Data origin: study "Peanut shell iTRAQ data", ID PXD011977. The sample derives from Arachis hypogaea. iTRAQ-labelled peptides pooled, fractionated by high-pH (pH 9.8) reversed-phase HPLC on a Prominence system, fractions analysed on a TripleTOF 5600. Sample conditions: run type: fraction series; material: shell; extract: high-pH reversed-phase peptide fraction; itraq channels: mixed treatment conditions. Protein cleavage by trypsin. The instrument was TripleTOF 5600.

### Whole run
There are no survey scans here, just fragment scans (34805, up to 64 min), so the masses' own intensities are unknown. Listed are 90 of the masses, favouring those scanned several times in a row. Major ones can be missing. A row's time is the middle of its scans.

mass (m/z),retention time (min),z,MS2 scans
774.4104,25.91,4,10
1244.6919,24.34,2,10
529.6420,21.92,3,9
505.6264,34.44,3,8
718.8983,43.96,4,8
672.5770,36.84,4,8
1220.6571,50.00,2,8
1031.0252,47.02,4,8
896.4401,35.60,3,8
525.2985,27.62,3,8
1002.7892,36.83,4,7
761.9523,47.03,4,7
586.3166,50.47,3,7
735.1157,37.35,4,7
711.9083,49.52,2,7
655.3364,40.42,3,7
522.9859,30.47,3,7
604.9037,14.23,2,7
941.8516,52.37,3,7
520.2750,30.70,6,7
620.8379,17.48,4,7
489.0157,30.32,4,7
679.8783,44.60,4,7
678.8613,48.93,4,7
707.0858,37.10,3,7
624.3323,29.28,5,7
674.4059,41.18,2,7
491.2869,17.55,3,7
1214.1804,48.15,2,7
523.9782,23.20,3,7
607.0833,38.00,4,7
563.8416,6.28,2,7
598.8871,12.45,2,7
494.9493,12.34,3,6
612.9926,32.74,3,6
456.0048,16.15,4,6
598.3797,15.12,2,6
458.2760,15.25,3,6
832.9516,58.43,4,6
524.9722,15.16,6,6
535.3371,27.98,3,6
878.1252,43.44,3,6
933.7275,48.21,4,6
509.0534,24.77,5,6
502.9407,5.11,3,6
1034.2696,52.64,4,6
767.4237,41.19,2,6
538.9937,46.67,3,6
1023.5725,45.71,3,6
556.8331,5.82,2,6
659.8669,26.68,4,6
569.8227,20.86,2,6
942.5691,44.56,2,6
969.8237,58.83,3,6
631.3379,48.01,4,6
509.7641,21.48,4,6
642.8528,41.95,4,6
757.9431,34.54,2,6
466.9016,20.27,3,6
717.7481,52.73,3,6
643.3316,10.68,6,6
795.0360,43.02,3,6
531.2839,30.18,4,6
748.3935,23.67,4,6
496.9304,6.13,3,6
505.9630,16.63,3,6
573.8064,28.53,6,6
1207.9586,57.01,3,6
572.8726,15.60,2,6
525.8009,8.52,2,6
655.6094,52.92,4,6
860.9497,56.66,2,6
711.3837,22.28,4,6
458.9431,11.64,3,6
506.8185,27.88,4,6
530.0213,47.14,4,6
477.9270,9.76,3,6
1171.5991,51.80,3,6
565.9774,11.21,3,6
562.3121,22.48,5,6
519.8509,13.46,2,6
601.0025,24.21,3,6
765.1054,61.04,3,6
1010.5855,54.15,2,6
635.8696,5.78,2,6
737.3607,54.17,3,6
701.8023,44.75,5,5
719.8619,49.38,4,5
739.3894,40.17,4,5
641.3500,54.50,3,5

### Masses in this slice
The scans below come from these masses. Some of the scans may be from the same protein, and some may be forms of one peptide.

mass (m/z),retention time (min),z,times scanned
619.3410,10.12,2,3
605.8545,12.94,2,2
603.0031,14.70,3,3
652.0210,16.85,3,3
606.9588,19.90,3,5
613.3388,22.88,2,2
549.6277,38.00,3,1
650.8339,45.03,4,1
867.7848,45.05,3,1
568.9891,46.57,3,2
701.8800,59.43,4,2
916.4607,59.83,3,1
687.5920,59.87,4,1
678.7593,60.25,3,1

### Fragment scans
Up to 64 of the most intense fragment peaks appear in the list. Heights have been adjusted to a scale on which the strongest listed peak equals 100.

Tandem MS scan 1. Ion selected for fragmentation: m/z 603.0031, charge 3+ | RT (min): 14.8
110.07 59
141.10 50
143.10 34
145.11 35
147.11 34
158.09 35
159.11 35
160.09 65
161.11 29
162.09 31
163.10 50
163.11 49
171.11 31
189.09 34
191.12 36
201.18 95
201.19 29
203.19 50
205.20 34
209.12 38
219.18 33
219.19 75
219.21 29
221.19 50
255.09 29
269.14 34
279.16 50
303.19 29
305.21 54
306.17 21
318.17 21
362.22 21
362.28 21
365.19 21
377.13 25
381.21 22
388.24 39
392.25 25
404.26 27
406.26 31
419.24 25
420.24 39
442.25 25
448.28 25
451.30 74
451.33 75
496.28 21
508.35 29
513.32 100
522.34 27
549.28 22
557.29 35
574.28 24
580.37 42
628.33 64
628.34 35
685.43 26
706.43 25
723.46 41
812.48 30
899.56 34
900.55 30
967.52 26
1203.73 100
Ions assigned:
* 513.32 = y4
* 723.46 = y6 +PL
* 362.22 = y6^2
* 557.29 = b2 +(itraq8)-HD
* 279.16 = b2^2
* 628.33 = b3 +A
* 158.09 = y1-NH3
* 706.43 = y6-NH3
* 110.07 = immonium H
Peptide call: (itraq8)-HDAIATGNPLPIQR 85%; or none of these 15%
Protein: VHS domain-containing protein (Ahy_B04g071339, A0A444ZKI5)

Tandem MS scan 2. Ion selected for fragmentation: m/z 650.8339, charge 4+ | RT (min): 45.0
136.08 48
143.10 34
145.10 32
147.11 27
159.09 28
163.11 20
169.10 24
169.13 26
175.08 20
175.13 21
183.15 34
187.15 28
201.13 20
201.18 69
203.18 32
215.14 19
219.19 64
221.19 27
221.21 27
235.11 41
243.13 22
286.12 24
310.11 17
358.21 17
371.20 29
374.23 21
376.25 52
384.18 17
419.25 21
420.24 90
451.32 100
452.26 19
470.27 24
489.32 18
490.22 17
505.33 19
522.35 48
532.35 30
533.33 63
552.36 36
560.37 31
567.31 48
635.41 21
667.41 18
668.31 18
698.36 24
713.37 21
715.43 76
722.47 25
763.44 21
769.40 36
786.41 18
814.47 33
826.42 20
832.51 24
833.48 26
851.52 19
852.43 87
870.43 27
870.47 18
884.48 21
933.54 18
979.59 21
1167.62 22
Ions assigned:
* 451.32 = y1 +K(itraq8)
* 522.35 = y2 +A
* 851.52 = y5 +SEI
* 979.59 = y6 +Q
* 420.24 = b1 +(itraq8)-D
* 567.31 = b2 +F
* 698.36 = b3 +M
* 769.40 = b4 +A
* 870.43 = b5 +T
* 505.33 = y2-NH3
* 374.23 = y4-NH3^2
* 852.43 = b5-H2O
Peptide call: (itraq8)-DFMATIESSSTFQSEIAK(itraq8) 99%
Protein: Serine hydroxymethyltransferase (Ahy_A03g011220, A0A445DQ57)

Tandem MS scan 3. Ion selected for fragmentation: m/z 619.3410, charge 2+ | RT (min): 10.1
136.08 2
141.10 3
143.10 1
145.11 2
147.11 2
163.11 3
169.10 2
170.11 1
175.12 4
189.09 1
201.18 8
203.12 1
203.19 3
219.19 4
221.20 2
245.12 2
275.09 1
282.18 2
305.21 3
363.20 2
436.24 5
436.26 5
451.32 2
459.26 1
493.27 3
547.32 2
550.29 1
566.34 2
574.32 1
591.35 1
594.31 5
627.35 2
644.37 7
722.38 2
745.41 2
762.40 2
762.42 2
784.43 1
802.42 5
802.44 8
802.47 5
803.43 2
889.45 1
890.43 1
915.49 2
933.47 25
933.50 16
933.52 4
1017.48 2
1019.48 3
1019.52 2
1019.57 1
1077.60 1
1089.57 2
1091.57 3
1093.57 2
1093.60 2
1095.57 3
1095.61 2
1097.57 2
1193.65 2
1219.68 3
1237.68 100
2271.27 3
Ions assigned:
* 175.12 = y1 +R
* 363.20 = y3 +TS
* 547.32 = y5 +AL
* 644.37 = y6 +P
* 745.41 = y7 +T
* 802.44 = y8 +G
* 436.26 = b1 +(itraq8)-M
* 493.27 = b2 +G
* 594.31 = b3 +T
* 762.42 = b5 +PA
* 245.12 = y2-NH3
* 459.26 = y4-NH3
* 627.35 = y6-NH3
* 784.43 = y8-H2O
* 566.34 = a3
* 1237.68 = prec
Peptide call: (itraq8)-MGTPALTSR 99%
Protein: Serine hydroxymethyltransferase (Ahy_A03g011220, A0A445DQ57)

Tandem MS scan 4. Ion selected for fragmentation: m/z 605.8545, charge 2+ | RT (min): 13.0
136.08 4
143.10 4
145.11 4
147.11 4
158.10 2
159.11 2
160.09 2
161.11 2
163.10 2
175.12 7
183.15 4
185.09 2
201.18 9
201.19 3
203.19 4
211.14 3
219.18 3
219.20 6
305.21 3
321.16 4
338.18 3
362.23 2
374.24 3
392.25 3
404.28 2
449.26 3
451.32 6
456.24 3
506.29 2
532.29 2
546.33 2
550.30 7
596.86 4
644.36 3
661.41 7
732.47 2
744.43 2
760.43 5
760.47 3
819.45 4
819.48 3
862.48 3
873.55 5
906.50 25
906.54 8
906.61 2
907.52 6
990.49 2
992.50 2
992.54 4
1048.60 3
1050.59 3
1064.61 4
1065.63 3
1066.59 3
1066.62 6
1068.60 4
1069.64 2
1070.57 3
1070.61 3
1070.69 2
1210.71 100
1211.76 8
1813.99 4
Ions assigned:
* 175.12 = y1 +R
* 338.18 = y2 +Y
* 661.41 = y5 +PLI
* 819.48 = y7 +GT
* 392.25 = b1 +(itraq8)-S
* 449.26 = b2 +G
* 873.55 = b6
* 321.16 = y2-NH3
* 744.43 = y6-H2O
* 596.86 = prec-H2O^2
* 1210.71 = prec
* 136.08 = immonium Y
* 305.21 = whole tag
Peptide call: (itraq8)-SGTPLIYR 90%
Protein: isoleucine--tRNA ligase (Ahy_A05g024756, A0A445D7A9)

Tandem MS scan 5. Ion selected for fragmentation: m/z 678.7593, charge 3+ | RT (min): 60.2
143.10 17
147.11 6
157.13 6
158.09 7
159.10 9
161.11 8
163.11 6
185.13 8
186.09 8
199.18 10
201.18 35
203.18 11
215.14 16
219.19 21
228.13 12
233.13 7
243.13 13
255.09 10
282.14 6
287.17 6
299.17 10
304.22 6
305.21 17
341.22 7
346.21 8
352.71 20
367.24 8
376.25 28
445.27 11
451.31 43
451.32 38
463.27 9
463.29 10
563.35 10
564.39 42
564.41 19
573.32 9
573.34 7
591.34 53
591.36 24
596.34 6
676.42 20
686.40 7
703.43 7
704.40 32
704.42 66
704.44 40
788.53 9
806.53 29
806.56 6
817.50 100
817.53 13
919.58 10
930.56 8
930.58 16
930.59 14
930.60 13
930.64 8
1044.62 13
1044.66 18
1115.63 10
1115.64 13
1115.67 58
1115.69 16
Ions assigned:
* 451.32 = y1 +K(itraq8)
* 564.41 = y2 +L
* 806.53 = y4 +EI
* 376.25 = b1 +(itraq8)-A
* 463.29 = b2 +S
* 591.34 = b3 +Q
* 704.42 = b4 +L
* 817.50 = b5 +L
* 930.59 = b6 +L
* 1044.66 = b7 +N
* 1115.67 = b8 +A
* 788.53 = y4-H2O
* 451.31 = y5-H2O^2
* 445.27 = b2-H2O
* 573.34 = b3-H2O
* 563.35 = a3
* 676.42 = a4
* 185.13 = int(AI)
* 215.14 = int(IE-CO)
* 228.13 = int(LN)
* 243.13 = int(IE)
* 299.17 = int(LNA)
* 305.21 = whole tag
Peptide call: (itraq8)-ASQLLLNAIEILK(itraq8) 99%
Protein: DNA-directed RNA polymerase RpoA/D/Rpb3-type domain-containing protein (Ahy_A04g020182, A0A444ZJ00)

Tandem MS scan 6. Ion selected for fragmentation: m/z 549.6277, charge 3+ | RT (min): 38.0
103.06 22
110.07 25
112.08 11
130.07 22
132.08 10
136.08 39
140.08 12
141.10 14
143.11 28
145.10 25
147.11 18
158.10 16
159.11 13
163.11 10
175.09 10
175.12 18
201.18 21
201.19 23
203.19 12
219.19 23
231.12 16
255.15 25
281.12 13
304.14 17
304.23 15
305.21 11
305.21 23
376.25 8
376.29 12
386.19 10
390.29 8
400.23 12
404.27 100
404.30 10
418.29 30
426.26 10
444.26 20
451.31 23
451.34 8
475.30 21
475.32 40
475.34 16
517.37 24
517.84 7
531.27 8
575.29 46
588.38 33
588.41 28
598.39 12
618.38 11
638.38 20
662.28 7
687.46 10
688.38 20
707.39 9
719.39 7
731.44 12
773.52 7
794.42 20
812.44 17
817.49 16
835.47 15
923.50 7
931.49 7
Ions assigned:
* 175.12 = y1 +R
* 444.26 = y4 +ATP
* 575.29 = y5 +M
* 688.38 = y6 +L
* 475.32 = b2 +(itraq8)-VA
* 638.38 = b3 +Y
* 812.44 = b5 +SS
* 255.15 = y2-NH3
* 707.39 = b4-H2O
* 376.29 = a1
* 305.21 = whole tag
Peptide call: (itraq8)-VAYSSFLMATPR 99%
Protein: SNU114 homolog (Ahy_A01g001309, A0A445EN56)

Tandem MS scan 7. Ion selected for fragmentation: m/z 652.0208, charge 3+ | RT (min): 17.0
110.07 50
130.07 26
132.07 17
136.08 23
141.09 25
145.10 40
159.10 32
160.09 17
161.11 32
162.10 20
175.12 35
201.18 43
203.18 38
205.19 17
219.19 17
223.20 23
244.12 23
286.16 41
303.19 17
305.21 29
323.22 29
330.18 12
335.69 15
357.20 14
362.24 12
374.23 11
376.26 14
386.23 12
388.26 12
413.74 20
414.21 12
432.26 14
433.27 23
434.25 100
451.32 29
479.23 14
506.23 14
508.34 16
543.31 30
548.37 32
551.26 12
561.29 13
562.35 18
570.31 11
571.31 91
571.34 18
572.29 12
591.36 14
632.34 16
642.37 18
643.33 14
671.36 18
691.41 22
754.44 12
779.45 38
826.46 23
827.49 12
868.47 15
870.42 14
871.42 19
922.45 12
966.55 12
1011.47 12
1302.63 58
Ions assigned:
* 451.32 = y1 +K(itraq8)
* 548.37 = y2 +P
* 779.45 = y5 +SSG
* 434.25 = b1 +(itraq8)-E
* 571.31 = b2 +H
* 286.16 = b2^2
* 335.69 = b3^2 +V
* 826.46 = b5 +VG
* 413.74 = b5^2
* 543.31 = a2
* 642.37 = a3
* 110.07 = immonium H
* 305.21 = whole tag
Peptide call: (itraq8)-EHVVGWYSSGPK(itraq8) 99%
Protein: MPN domain-containing protein (Ahy_A07g031978, A0A445C5K9)

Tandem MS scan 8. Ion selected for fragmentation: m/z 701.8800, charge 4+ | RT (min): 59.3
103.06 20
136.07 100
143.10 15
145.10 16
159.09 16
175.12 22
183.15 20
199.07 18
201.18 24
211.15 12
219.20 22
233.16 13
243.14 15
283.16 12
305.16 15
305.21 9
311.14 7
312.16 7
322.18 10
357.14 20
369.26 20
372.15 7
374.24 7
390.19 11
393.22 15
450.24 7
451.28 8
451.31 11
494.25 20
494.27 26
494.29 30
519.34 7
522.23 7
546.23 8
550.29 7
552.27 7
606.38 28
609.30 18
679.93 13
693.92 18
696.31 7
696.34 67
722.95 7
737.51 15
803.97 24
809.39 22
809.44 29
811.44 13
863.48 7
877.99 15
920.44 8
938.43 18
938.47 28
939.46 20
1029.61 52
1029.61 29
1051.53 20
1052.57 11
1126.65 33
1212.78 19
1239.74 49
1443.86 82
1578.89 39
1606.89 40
Ions assigned:
* 175.12 = y1 +R
* 322.18 = y2 +F
* 393.22 = y3 +A
* 494.27 = y4 +T
* 609.30 = y5 +D
* 305.16 = y5^2
* 696.34 = y6 +S
* 938.47 = y8 +EL
* 1051.53 = y9 +I
* 737.51 = b1 +(itraq8)-K(itraq8)
* 369.26 = b1^2
* 1029.61 = b3 +YE
* 1126.65 = b4 +P
* 1239.74 = b5 +L
* 693.92 = b6^2 +F
* 1443.86 = b7 +G
* 1606.89 = b8 +Y
* 803.97 = b8^2
* 920.44 = y8-H2O
* 311.14 = int(YF)
* 136.07 = immonium Y
* 305.21 = whole tag
Peptide call: (itraq8)-K(itraq8)YEPLFGYFIELSDTAFR 99%
Protein: isoleucine--tRNA ligase (Ahy_A05g024756, A0A445D7A9)

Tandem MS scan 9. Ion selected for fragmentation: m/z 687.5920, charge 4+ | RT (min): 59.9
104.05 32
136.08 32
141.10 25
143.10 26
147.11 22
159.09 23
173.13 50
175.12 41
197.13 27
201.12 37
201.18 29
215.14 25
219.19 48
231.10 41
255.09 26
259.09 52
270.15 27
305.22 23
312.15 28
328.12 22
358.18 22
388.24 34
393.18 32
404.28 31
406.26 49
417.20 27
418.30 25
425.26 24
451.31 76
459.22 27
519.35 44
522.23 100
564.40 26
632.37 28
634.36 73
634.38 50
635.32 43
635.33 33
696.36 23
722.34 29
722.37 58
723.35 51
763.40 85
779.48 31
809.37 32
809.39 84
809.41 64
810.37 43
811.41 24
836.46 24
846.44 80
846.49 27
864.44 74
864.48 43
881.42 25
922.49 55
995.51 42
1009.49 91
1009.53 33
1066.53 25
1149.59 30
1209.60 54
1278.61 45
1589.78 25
Ions assigned:
* 393.18 = y3 +SMR
* 522.23 = y4 +E
* 635.32 = y5 +L
* 722.34 = y6 +S
* 809.39 = y7 +S
* 1009.49 = y9 +SL
* 1209.60 = y11 +SL
* 406.26 = b1 +(itraq8)-T
* 519.35 = b2 +L
* 634.38 = b3 +D
* 763.40 = b4 +E
* 995.51 = b6 +TM
* 1066.53 = b7 +A
* 846.44 = b5-H2O
* 1149.59 = b8-H2O
* 1278.61 = b9-H2O
* 417.20 = int(ESLS)
* 104.05 = immonium M
Peptide call: (itraq8)-TLDETMATEIESLSLSSLESMR 99%
Protein: VHS domain-containing protein (Ahy_B04g071339, A0A444ZKI5)

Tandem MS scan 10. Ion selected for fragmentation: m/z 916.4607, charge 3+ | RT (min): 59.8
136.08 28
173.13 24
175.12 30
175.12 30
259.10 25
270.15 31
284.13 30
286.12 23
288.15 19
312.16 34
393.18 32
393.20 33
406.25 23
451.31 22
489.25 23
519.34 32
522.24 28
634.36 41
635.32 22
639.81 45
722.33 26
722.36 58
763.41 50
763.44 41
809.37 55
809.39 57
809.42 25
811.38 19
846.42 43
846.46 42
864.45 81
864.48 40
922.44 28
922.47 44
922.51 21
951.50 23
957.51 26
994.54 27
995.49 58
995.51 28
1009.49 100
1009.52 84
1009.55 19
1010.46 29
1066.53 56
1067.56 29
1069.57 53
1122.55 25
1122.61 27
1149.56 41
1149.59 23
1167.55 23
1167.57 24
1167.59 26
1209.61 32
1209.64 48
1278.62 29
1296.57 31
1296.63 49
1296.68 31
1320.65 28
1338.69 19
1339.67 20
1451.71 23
The same neutral mass as scan 9, at another charge and at about the same time. Recurring here: that scan's b7, y3, y4, y5, y6, y7, y9 and y11.
Ions assigned:
* 175.12 = y1 +R
* 393.18 = y3 +SM
* 522.24 = y4 +E
* 635.32 = y5 +L
* 722.36 = y6 +S
* 809.39 = y7 +S
* 922.47 = y8 +L
* 1009.49 = y9 +S
* 1209.61 = y11 +SL
* 1451.71 = y13 +IE
* 406.25 = b1 +(itraq8)-T
* 519.34 = b2 +L
* 634.36 = b3 +D
* 763.41 = b4 +E
* 864.45 = b5 +T
* 995.51 = b6 +M
* 1066.53 = b7 +A
* 1167.59 = b8 +T
* 1296.63 = b9 +E
* 1320.65 = y12-H2O
* 846.46 = b5-H2O
* 1149.59 = b8-H2O
* 1278.62 = b9-H2O
* 288.15 = int(SLS)
Peptide call: (itraq8)-TLDETMATEIESLSLSSLESMR 99%
Protein: VHS domain-containing protein (Ahy_B04g071339, A0A444ZKI5)

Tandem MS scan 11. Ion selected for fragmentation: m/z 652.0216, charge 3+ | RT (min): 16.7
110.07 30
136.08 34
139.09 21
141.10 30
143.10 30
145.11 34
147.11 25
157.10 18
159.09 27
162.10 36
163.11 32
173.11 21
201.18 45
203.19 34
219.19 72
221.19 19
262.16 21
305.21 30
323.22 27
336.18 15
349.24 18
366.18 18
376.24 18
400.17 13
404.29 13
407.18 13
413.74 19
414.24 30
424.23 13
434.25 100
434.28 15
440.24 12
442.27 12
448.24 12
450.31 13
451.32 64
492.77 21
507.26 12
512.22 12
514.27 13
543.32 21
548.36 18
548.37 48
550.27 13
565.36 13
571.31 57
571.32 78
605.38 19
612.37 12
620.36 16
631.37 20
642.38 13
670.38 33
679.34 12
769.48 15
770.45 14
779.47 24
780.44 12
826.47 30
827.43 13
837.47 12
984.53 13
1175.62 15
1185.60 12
Same precursor as scan 7 and at about the same time. Recurring here: scan 7's b2, b5, b5^2, y1 and y2.
Ions assigned:
* 451.32 = y1 +K(itraq8)
* 548.37 = y2 +P
* 605.38 = y3 +G
* 779.47 = y5 +SS
* 1185.60 = y8 +GWY
* 571.31 = b2 +(itraq8)-EH
* 670.38 = b3 +V
* 826.47 = b5 +VG
* 413.74 = b5^2
* 1175.62 = b7 +WY
* 434.28 = y1-NH3
* 543.32 = a2
* 642.38 = a3
* 110.07 = immonium H
* 305.21 = whole tag
Peptide call: (itraq8)-EHVVGWYSSGPK(itraq8) 98%
Protein: MPN domain-containing protein (Ahy_A07g031978, A0A445C5K9)

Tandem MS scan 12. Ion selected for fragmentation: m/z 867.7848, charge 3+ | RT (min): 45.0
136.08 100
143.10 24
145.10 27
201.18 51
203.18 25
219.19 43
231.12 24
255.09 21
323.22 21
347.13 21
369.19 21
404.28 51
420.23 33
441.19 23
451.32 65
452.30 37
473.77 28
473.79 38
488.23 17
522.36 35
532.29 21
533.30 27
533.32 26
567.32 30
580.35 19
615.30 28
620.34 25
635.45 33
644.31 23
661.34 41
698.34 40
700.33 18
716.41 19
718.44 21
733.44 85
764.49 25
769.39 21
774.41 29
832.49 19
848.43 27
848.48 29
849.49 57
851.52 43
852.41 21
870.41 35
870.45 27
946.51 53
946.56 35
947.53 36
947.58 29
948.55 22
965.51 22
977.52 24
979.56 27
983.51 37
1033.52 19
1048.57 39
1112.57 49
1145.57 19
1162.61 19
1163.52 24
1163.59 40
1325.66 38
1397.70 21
Ions assigned:
* 451.32 = y1 +K(itraq8)
* 522.36 = y2 +A
* 635.45 = y3 +I
* 764.49 = y4 +E
* 851.52 = y5 +S
* 979.56 = y6 +Q
* 769.39 = b4
* 870.45 = b5 +T
* 983.51 = b6 +I
* 1112.57 = b7 +E
* 965.51 = b6-H2O
Peptide call: (itraq8)-DFMATIESSSTFQSEIAK(itraq8) isolated at M+1 98%
Protein: Serine hydroxymethyltransferase (Ahy_A03g011220, A0A445DQ57)

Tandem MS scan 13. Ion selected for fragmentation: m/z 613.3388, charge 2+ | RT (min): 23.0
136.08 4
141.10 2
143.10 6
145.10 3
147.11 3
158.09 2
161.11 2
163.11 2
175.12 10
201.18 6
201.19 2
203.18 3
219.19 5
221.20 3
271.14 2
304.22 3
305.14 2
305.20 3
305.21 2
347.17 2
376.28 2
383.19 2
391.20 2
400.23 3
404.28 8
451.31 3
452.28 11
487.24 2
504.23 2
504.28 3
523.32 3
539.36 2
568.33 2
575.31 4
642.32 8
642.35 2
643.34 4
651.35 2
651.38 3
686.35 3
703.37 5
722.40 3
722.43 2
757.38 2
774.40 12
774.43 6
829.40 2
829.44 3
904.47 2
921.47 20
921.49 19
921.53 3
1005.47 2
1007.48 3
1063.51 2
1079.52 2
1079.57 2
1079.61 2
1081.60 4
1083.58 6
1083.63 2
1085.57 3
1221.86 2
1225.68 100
Ions assigned:
* 175.12 = y1 +R
* 391.20 = y3 +SE
* 504.28 = y4 +L
* 575.31 = y5 +A
* 703.37 = y6 +Q
* 774.40 = y7 +A
* 452.28 = b1 +(itraq8)-F
* 523.32 = b2 +A
* 651.38 = b3 +Q
* 158.09 = y1-NH3
* 487.24 = y4-NH3
* 686.35 = y6-NH3
* 757.38 = y7-NH3
* 1225.68 = prec
* 305.21 = whole tag
Peptide call: (itraq8)-FAQALSER 99%
Protein: Serine hydroxymethyltransferase (Ahy_A03g011220, A0A445DQ57)

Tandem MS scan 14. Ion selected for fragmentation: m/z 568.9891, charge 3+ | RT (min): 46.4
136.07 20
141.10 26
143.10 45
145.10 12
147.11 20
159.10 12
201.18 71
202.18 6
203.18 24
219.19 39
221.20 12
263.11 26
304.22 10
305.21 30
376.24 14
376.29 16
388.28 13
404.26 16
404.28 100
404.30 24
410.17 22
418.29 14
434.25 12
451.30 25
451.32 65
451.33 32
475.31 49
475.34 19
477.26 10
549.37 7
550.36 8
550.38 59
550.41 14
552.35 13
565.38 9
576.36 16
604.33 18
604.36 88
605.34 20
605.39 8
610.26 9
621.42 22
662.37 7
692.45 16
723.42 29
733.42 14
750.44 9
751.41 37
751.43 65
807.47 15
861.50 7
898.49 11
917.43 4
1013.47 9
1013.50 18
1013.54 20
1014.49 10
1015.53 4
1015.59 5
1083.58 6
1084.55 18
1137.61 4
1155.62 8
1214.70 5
Ions assigned:
* 451.32 = y1 +K(itraq8)
* 550.38 = y2 +V
* 621.42 = y3 +A
* 692.45 = y4 +A
* 404.28 = b1 +(itraq8)-V
* 604.36 = b3 +AE
* 751.43 = b4 +F
* 898.49 = b5 +F
* 1013.54 = b6 +D
* 1084.55 = b7 +A
* 733.42 = b4-H2O
* 376.29 = a1
* 576.36 = a3
* 410.17 = int(FFD)
* 305.21 = whole tag
Peptide call: (itraq8)-VAEFFDAAVK(itraq8) 99%
Protein: Serine hydroxymethyltransferase (Ahy_A03g011220, A0A445DQ57)

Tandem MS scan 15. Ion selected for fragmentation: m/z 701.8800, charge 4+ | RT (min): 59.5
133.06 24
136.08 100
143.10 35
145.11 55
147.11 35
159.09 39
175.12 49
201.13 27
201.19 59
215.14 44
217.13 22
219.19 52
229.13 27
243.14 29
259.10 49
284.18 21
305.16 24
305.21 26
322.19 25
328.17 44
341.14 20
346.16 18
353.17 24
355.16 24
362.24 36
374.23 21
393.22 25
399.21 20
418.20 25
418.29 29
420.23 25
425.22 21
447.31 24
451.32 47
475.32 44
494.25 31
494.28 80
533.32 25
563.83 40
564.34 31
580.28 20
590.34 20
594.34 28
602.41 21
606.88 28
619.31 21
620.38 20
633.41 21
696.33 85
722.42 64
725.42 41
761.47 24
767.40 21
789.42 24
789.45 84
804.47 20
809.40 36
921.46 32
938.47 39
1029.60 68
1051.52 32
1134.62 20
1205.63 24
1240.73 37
Same precursor as scan 8 and at about the same time. Shared peaks include that scan's b3, y1, y3, y4, y6, y8 and y9.
Ions assigned:
* 175.12 = y1 +R
* 322.19 = y2 +F
* 393.22 = y3 +A
* 494.28 = y4 +T
* 696.33 = y6 +SD
* 809.40 = y7 +L
* 938.47 = y8 +E
* 1051.52 = y9 +I
* 1029.60 = b3 +(itraq8)-K(itraq8)YE
* 563.83 = b4^2 +P
* 620.38 = b5^2 +L
* 722.42 = b7^2 +FG
* 305.16 = y2-NH3
* 136.08 = immonium Y
* 305.21 = whole tag
Peptide call: (itraq8)-K(itraq8)YEPLFGYFIELSDTAFR 99%
Protein: isoleucine--tRNA ligase (Ahy_A05g024756, A0A445D7A9)

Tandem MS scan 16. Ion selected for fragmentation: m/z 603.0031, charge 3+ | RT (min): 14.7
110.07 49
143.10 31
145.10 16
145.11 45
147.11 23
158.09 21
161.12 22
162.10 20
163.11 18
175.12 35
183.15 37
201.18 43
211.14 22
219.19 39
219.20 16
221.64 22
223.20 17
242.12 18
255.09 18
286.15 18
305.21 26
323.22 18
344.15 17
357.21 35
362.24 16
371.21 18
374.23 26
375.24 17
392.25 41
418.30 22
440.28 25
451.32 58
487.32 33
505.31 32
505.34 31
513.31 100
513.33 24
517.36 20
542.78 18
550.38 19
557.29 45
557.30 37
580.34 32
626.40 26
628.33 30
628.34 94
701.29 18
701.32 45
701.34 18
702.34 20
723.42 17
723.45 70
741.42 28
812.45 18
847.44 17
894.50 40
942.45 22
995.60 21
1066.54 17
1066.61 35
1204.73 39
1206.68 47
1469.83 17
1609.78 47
The same precursor as scan 1 and at about the same time. Shared peaks include scan 1's b2, b3, y4 and y6.
Ions assigned:
* 175.12 = y1 +R
* 513.31 = y4 +PIQ
* 626.40 = y5 +L
* 723.45 = y6 +P
* 894.50 = y8 +GN
* 1066.61 = y10 +AT
* 221.64 = b1^2 +(itraq8)-H
* 557.30 = b2 +D
* 628.34 = b3 +A
* 741.42 = b4 +I
* 371.21 = b4^2
* 812.45 = b5 +A
* 542.78 = b8^2 +TGN
* 158.09 = y1-NH3
* 286.15 = y2-NH3
* 1066.54 = b8-H2O
* 344.15 = int(ATGN)
* 357.21 = int(AIAT)
* 110.07 = immonium H
* 305.21 = whole tag
Peptide call: (itraq8)-HDAIATGNPLPIQR 99%
Protein: VHS domain-containing protein (Ahy_B04g071339, A0A444ZKI5)

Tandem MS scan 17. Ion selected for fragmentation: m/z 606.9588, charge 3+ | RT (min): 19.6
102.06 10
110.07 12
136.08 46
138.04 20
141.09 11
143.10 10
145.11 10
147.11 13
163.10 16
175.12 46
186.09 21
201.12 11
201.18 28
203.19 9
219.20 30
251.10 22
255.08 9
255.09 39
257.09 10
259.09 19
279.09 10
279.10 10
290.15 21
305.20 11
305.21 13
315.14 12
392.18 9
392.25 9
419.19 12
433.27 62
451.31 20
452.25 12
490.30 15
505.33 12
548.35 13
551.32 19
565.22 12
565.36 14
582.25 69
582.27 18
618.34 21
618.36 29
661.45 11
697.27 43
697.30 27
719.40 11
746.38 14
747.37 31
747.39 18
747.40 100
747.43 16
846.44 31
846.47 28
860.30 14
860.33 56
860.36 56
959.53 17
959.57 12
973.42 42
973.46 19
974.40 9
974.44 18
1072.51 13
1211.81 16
Ions assigned:
* 175.12 = y1 +R
* 290.15 = y2 +D
* 419.19 = y3 +E
* 582.25 = y4 +Y
* 697.27 = y5 +D
* 860.36 = y6 +Y
* 973.42 = y7 +L
* 1072.51 = y8 +V
* 433.27 = b1 +(itraq8)-Q
* 490.30 = b2 +G
* 618.36 = b3 +Q
* 747.39 = b4 +E
* 846.47 = b5 +V
* 959.53 = b6 +L
* 565.22 = y4-NH3
* 719.40 = a4
* 102.06 = immonium E
* 136.08 = immonium Y
Peptide call: (itraq8)-QGQEVLYDYEDR 99%
Protein: Serine hydroxymethyltransferase (Ahy_A03g011220, A0A445DQ57)

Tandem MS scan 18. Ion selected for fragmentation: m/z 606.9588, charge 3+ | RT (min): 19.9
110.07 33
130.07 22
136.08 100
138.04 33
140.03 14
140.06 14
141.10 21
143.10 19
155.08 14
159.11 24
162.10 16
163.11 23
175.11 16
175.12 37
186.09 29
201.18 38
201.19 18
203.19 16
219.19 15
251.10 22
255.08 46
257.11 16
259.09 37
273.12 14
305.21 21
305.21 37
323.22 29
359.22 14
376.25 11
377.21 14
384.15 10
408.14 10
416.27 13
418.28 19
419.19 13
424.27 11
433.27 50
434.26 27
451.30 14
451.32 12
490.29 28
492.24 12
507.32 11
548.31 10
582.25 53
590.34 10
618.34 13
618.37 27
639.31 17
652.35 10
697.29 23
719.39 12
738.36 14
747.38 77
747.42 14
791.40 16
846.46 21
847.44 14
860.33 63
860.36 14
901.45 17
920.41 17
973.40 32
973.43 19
Same precursor as scan 17 and at about the same time. Shared peaks include scan 17's b1, b2, b4, b5, y3, y4 and y7.
Ions assigned:
* 419.19 = y3 +EDR
* 582.25 = y4 +Y
* 697.29 = y5 +D
* 860.33 = y6 +Y
* 973.43 = y7 +L
* 433.27 = b1 +(itraq8)-Q
* 490.29 = b2 +G
* 747.38 = b4 +QE
* 846.46 = b5 +V
* 273.12 = y2-NH3
* 408.14 = int(DYE)
* 136.08 = immonium Y
* 305.21 = whole tag
Peptide call: (itraq8)-QGQEVLYDYEDR 99%
Protein: Serine hydroxymethyltransferase (Ahy_A03g011220, A0A445DQ57)

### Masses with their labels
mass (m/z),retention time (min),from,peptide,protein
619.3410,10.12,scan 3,(itraq8)-MGTPALTSR,Serine hydroxymethyltransferase (A0A445DQ57)
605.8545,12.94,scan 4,(itraq8)-SGTPLIYR,isoleucine--tRNA ligase (A0A445D7A9)
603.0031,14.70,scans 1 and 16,(itraq8)-HDAIATGNPLPIQR,VHS domain-containing protein (A0A444ZKI5)
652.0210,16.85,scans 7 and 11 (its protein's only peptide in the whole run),(itraq8)-EHVVGWYSSGPK(itraq8),MPN domain-containing protein (A0A445C5K9) (rests on one peptide)
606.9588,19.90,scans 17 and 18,(itraq8)-QGQEVLYDYEDR,Serine hydroxymethyltransferase (A0A445DQ57)
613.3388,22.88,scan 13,(itraq8)-FAQALSER,Serine hydroxymethyltransferase (A0A445DQ57)
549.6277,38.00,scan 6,(itraq8)-VAYSSFLMATPR,SNU114 homolog (A0A445EN56)
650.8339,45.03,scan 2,(itraq8)-DFMATIESSSTFQSEIAK(itraq8),Serine hydroxymethyltransferase (A0A445DQ57)
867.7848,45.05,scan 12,(itraq8)-DFMATIESSSTFQSEIAK(itraq8) isolated at M+1,Serine hydroxymethyltransferase (A0A445DQ57)
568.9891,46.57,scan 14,(itraq8)-VAEFFDAAVK(itraq8),Serine hydroxymethyltransferase (A0A445DQ57)
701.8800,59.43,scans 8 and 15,(itraq8)-K(itraq8)YEPLFGYFIELSDTAFR,isoleucine--tRNA ligase (A0A445D7A9)
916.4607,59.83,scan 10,(itraq8)-TLDETMATEIESLSLSSLESMR,VHS domain-containing protein (A0A444ZKI5)
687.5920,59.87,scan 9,(itraq8)-TLDETMATEIESLSLSSLESMR,VHS domain-containing protein (A0A444ZKI5)
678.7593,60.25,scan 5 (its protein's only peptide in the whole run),(itraq8)-ASQLLLNAIEILK(itraq8),DNA-directed RNA polymerase RpoA/D/Rpb3-type domain-containing protein (A0A444ZJ00) (rests on one peptide)

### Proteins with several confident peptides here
- Scans 1, 9, 10 and 16: 2 peptides of VHS domain-containing protein (Ahy_B04g071339, A0A444ZKI5). These scans cover residues 197-218 and 288-301 of its 762 residues.
- Scans 2, 3, 12, 13, 14, 17 and 18: 5 peptides of Serine hydroxymethyltransferase (Ahy_A03g011220, A0A445DQ57). These scans cover residues 313-324, 371-378, 436-444, 454-463 and 479-496 of its 522 residues.
- Scans 4, 8 and 15: 2 peptides of isoleucine--tRNA ligase (Ahy_A05g024756, A0A445D7A9). These scans cover residues 322-339 and 435-442 of its 1195 residues.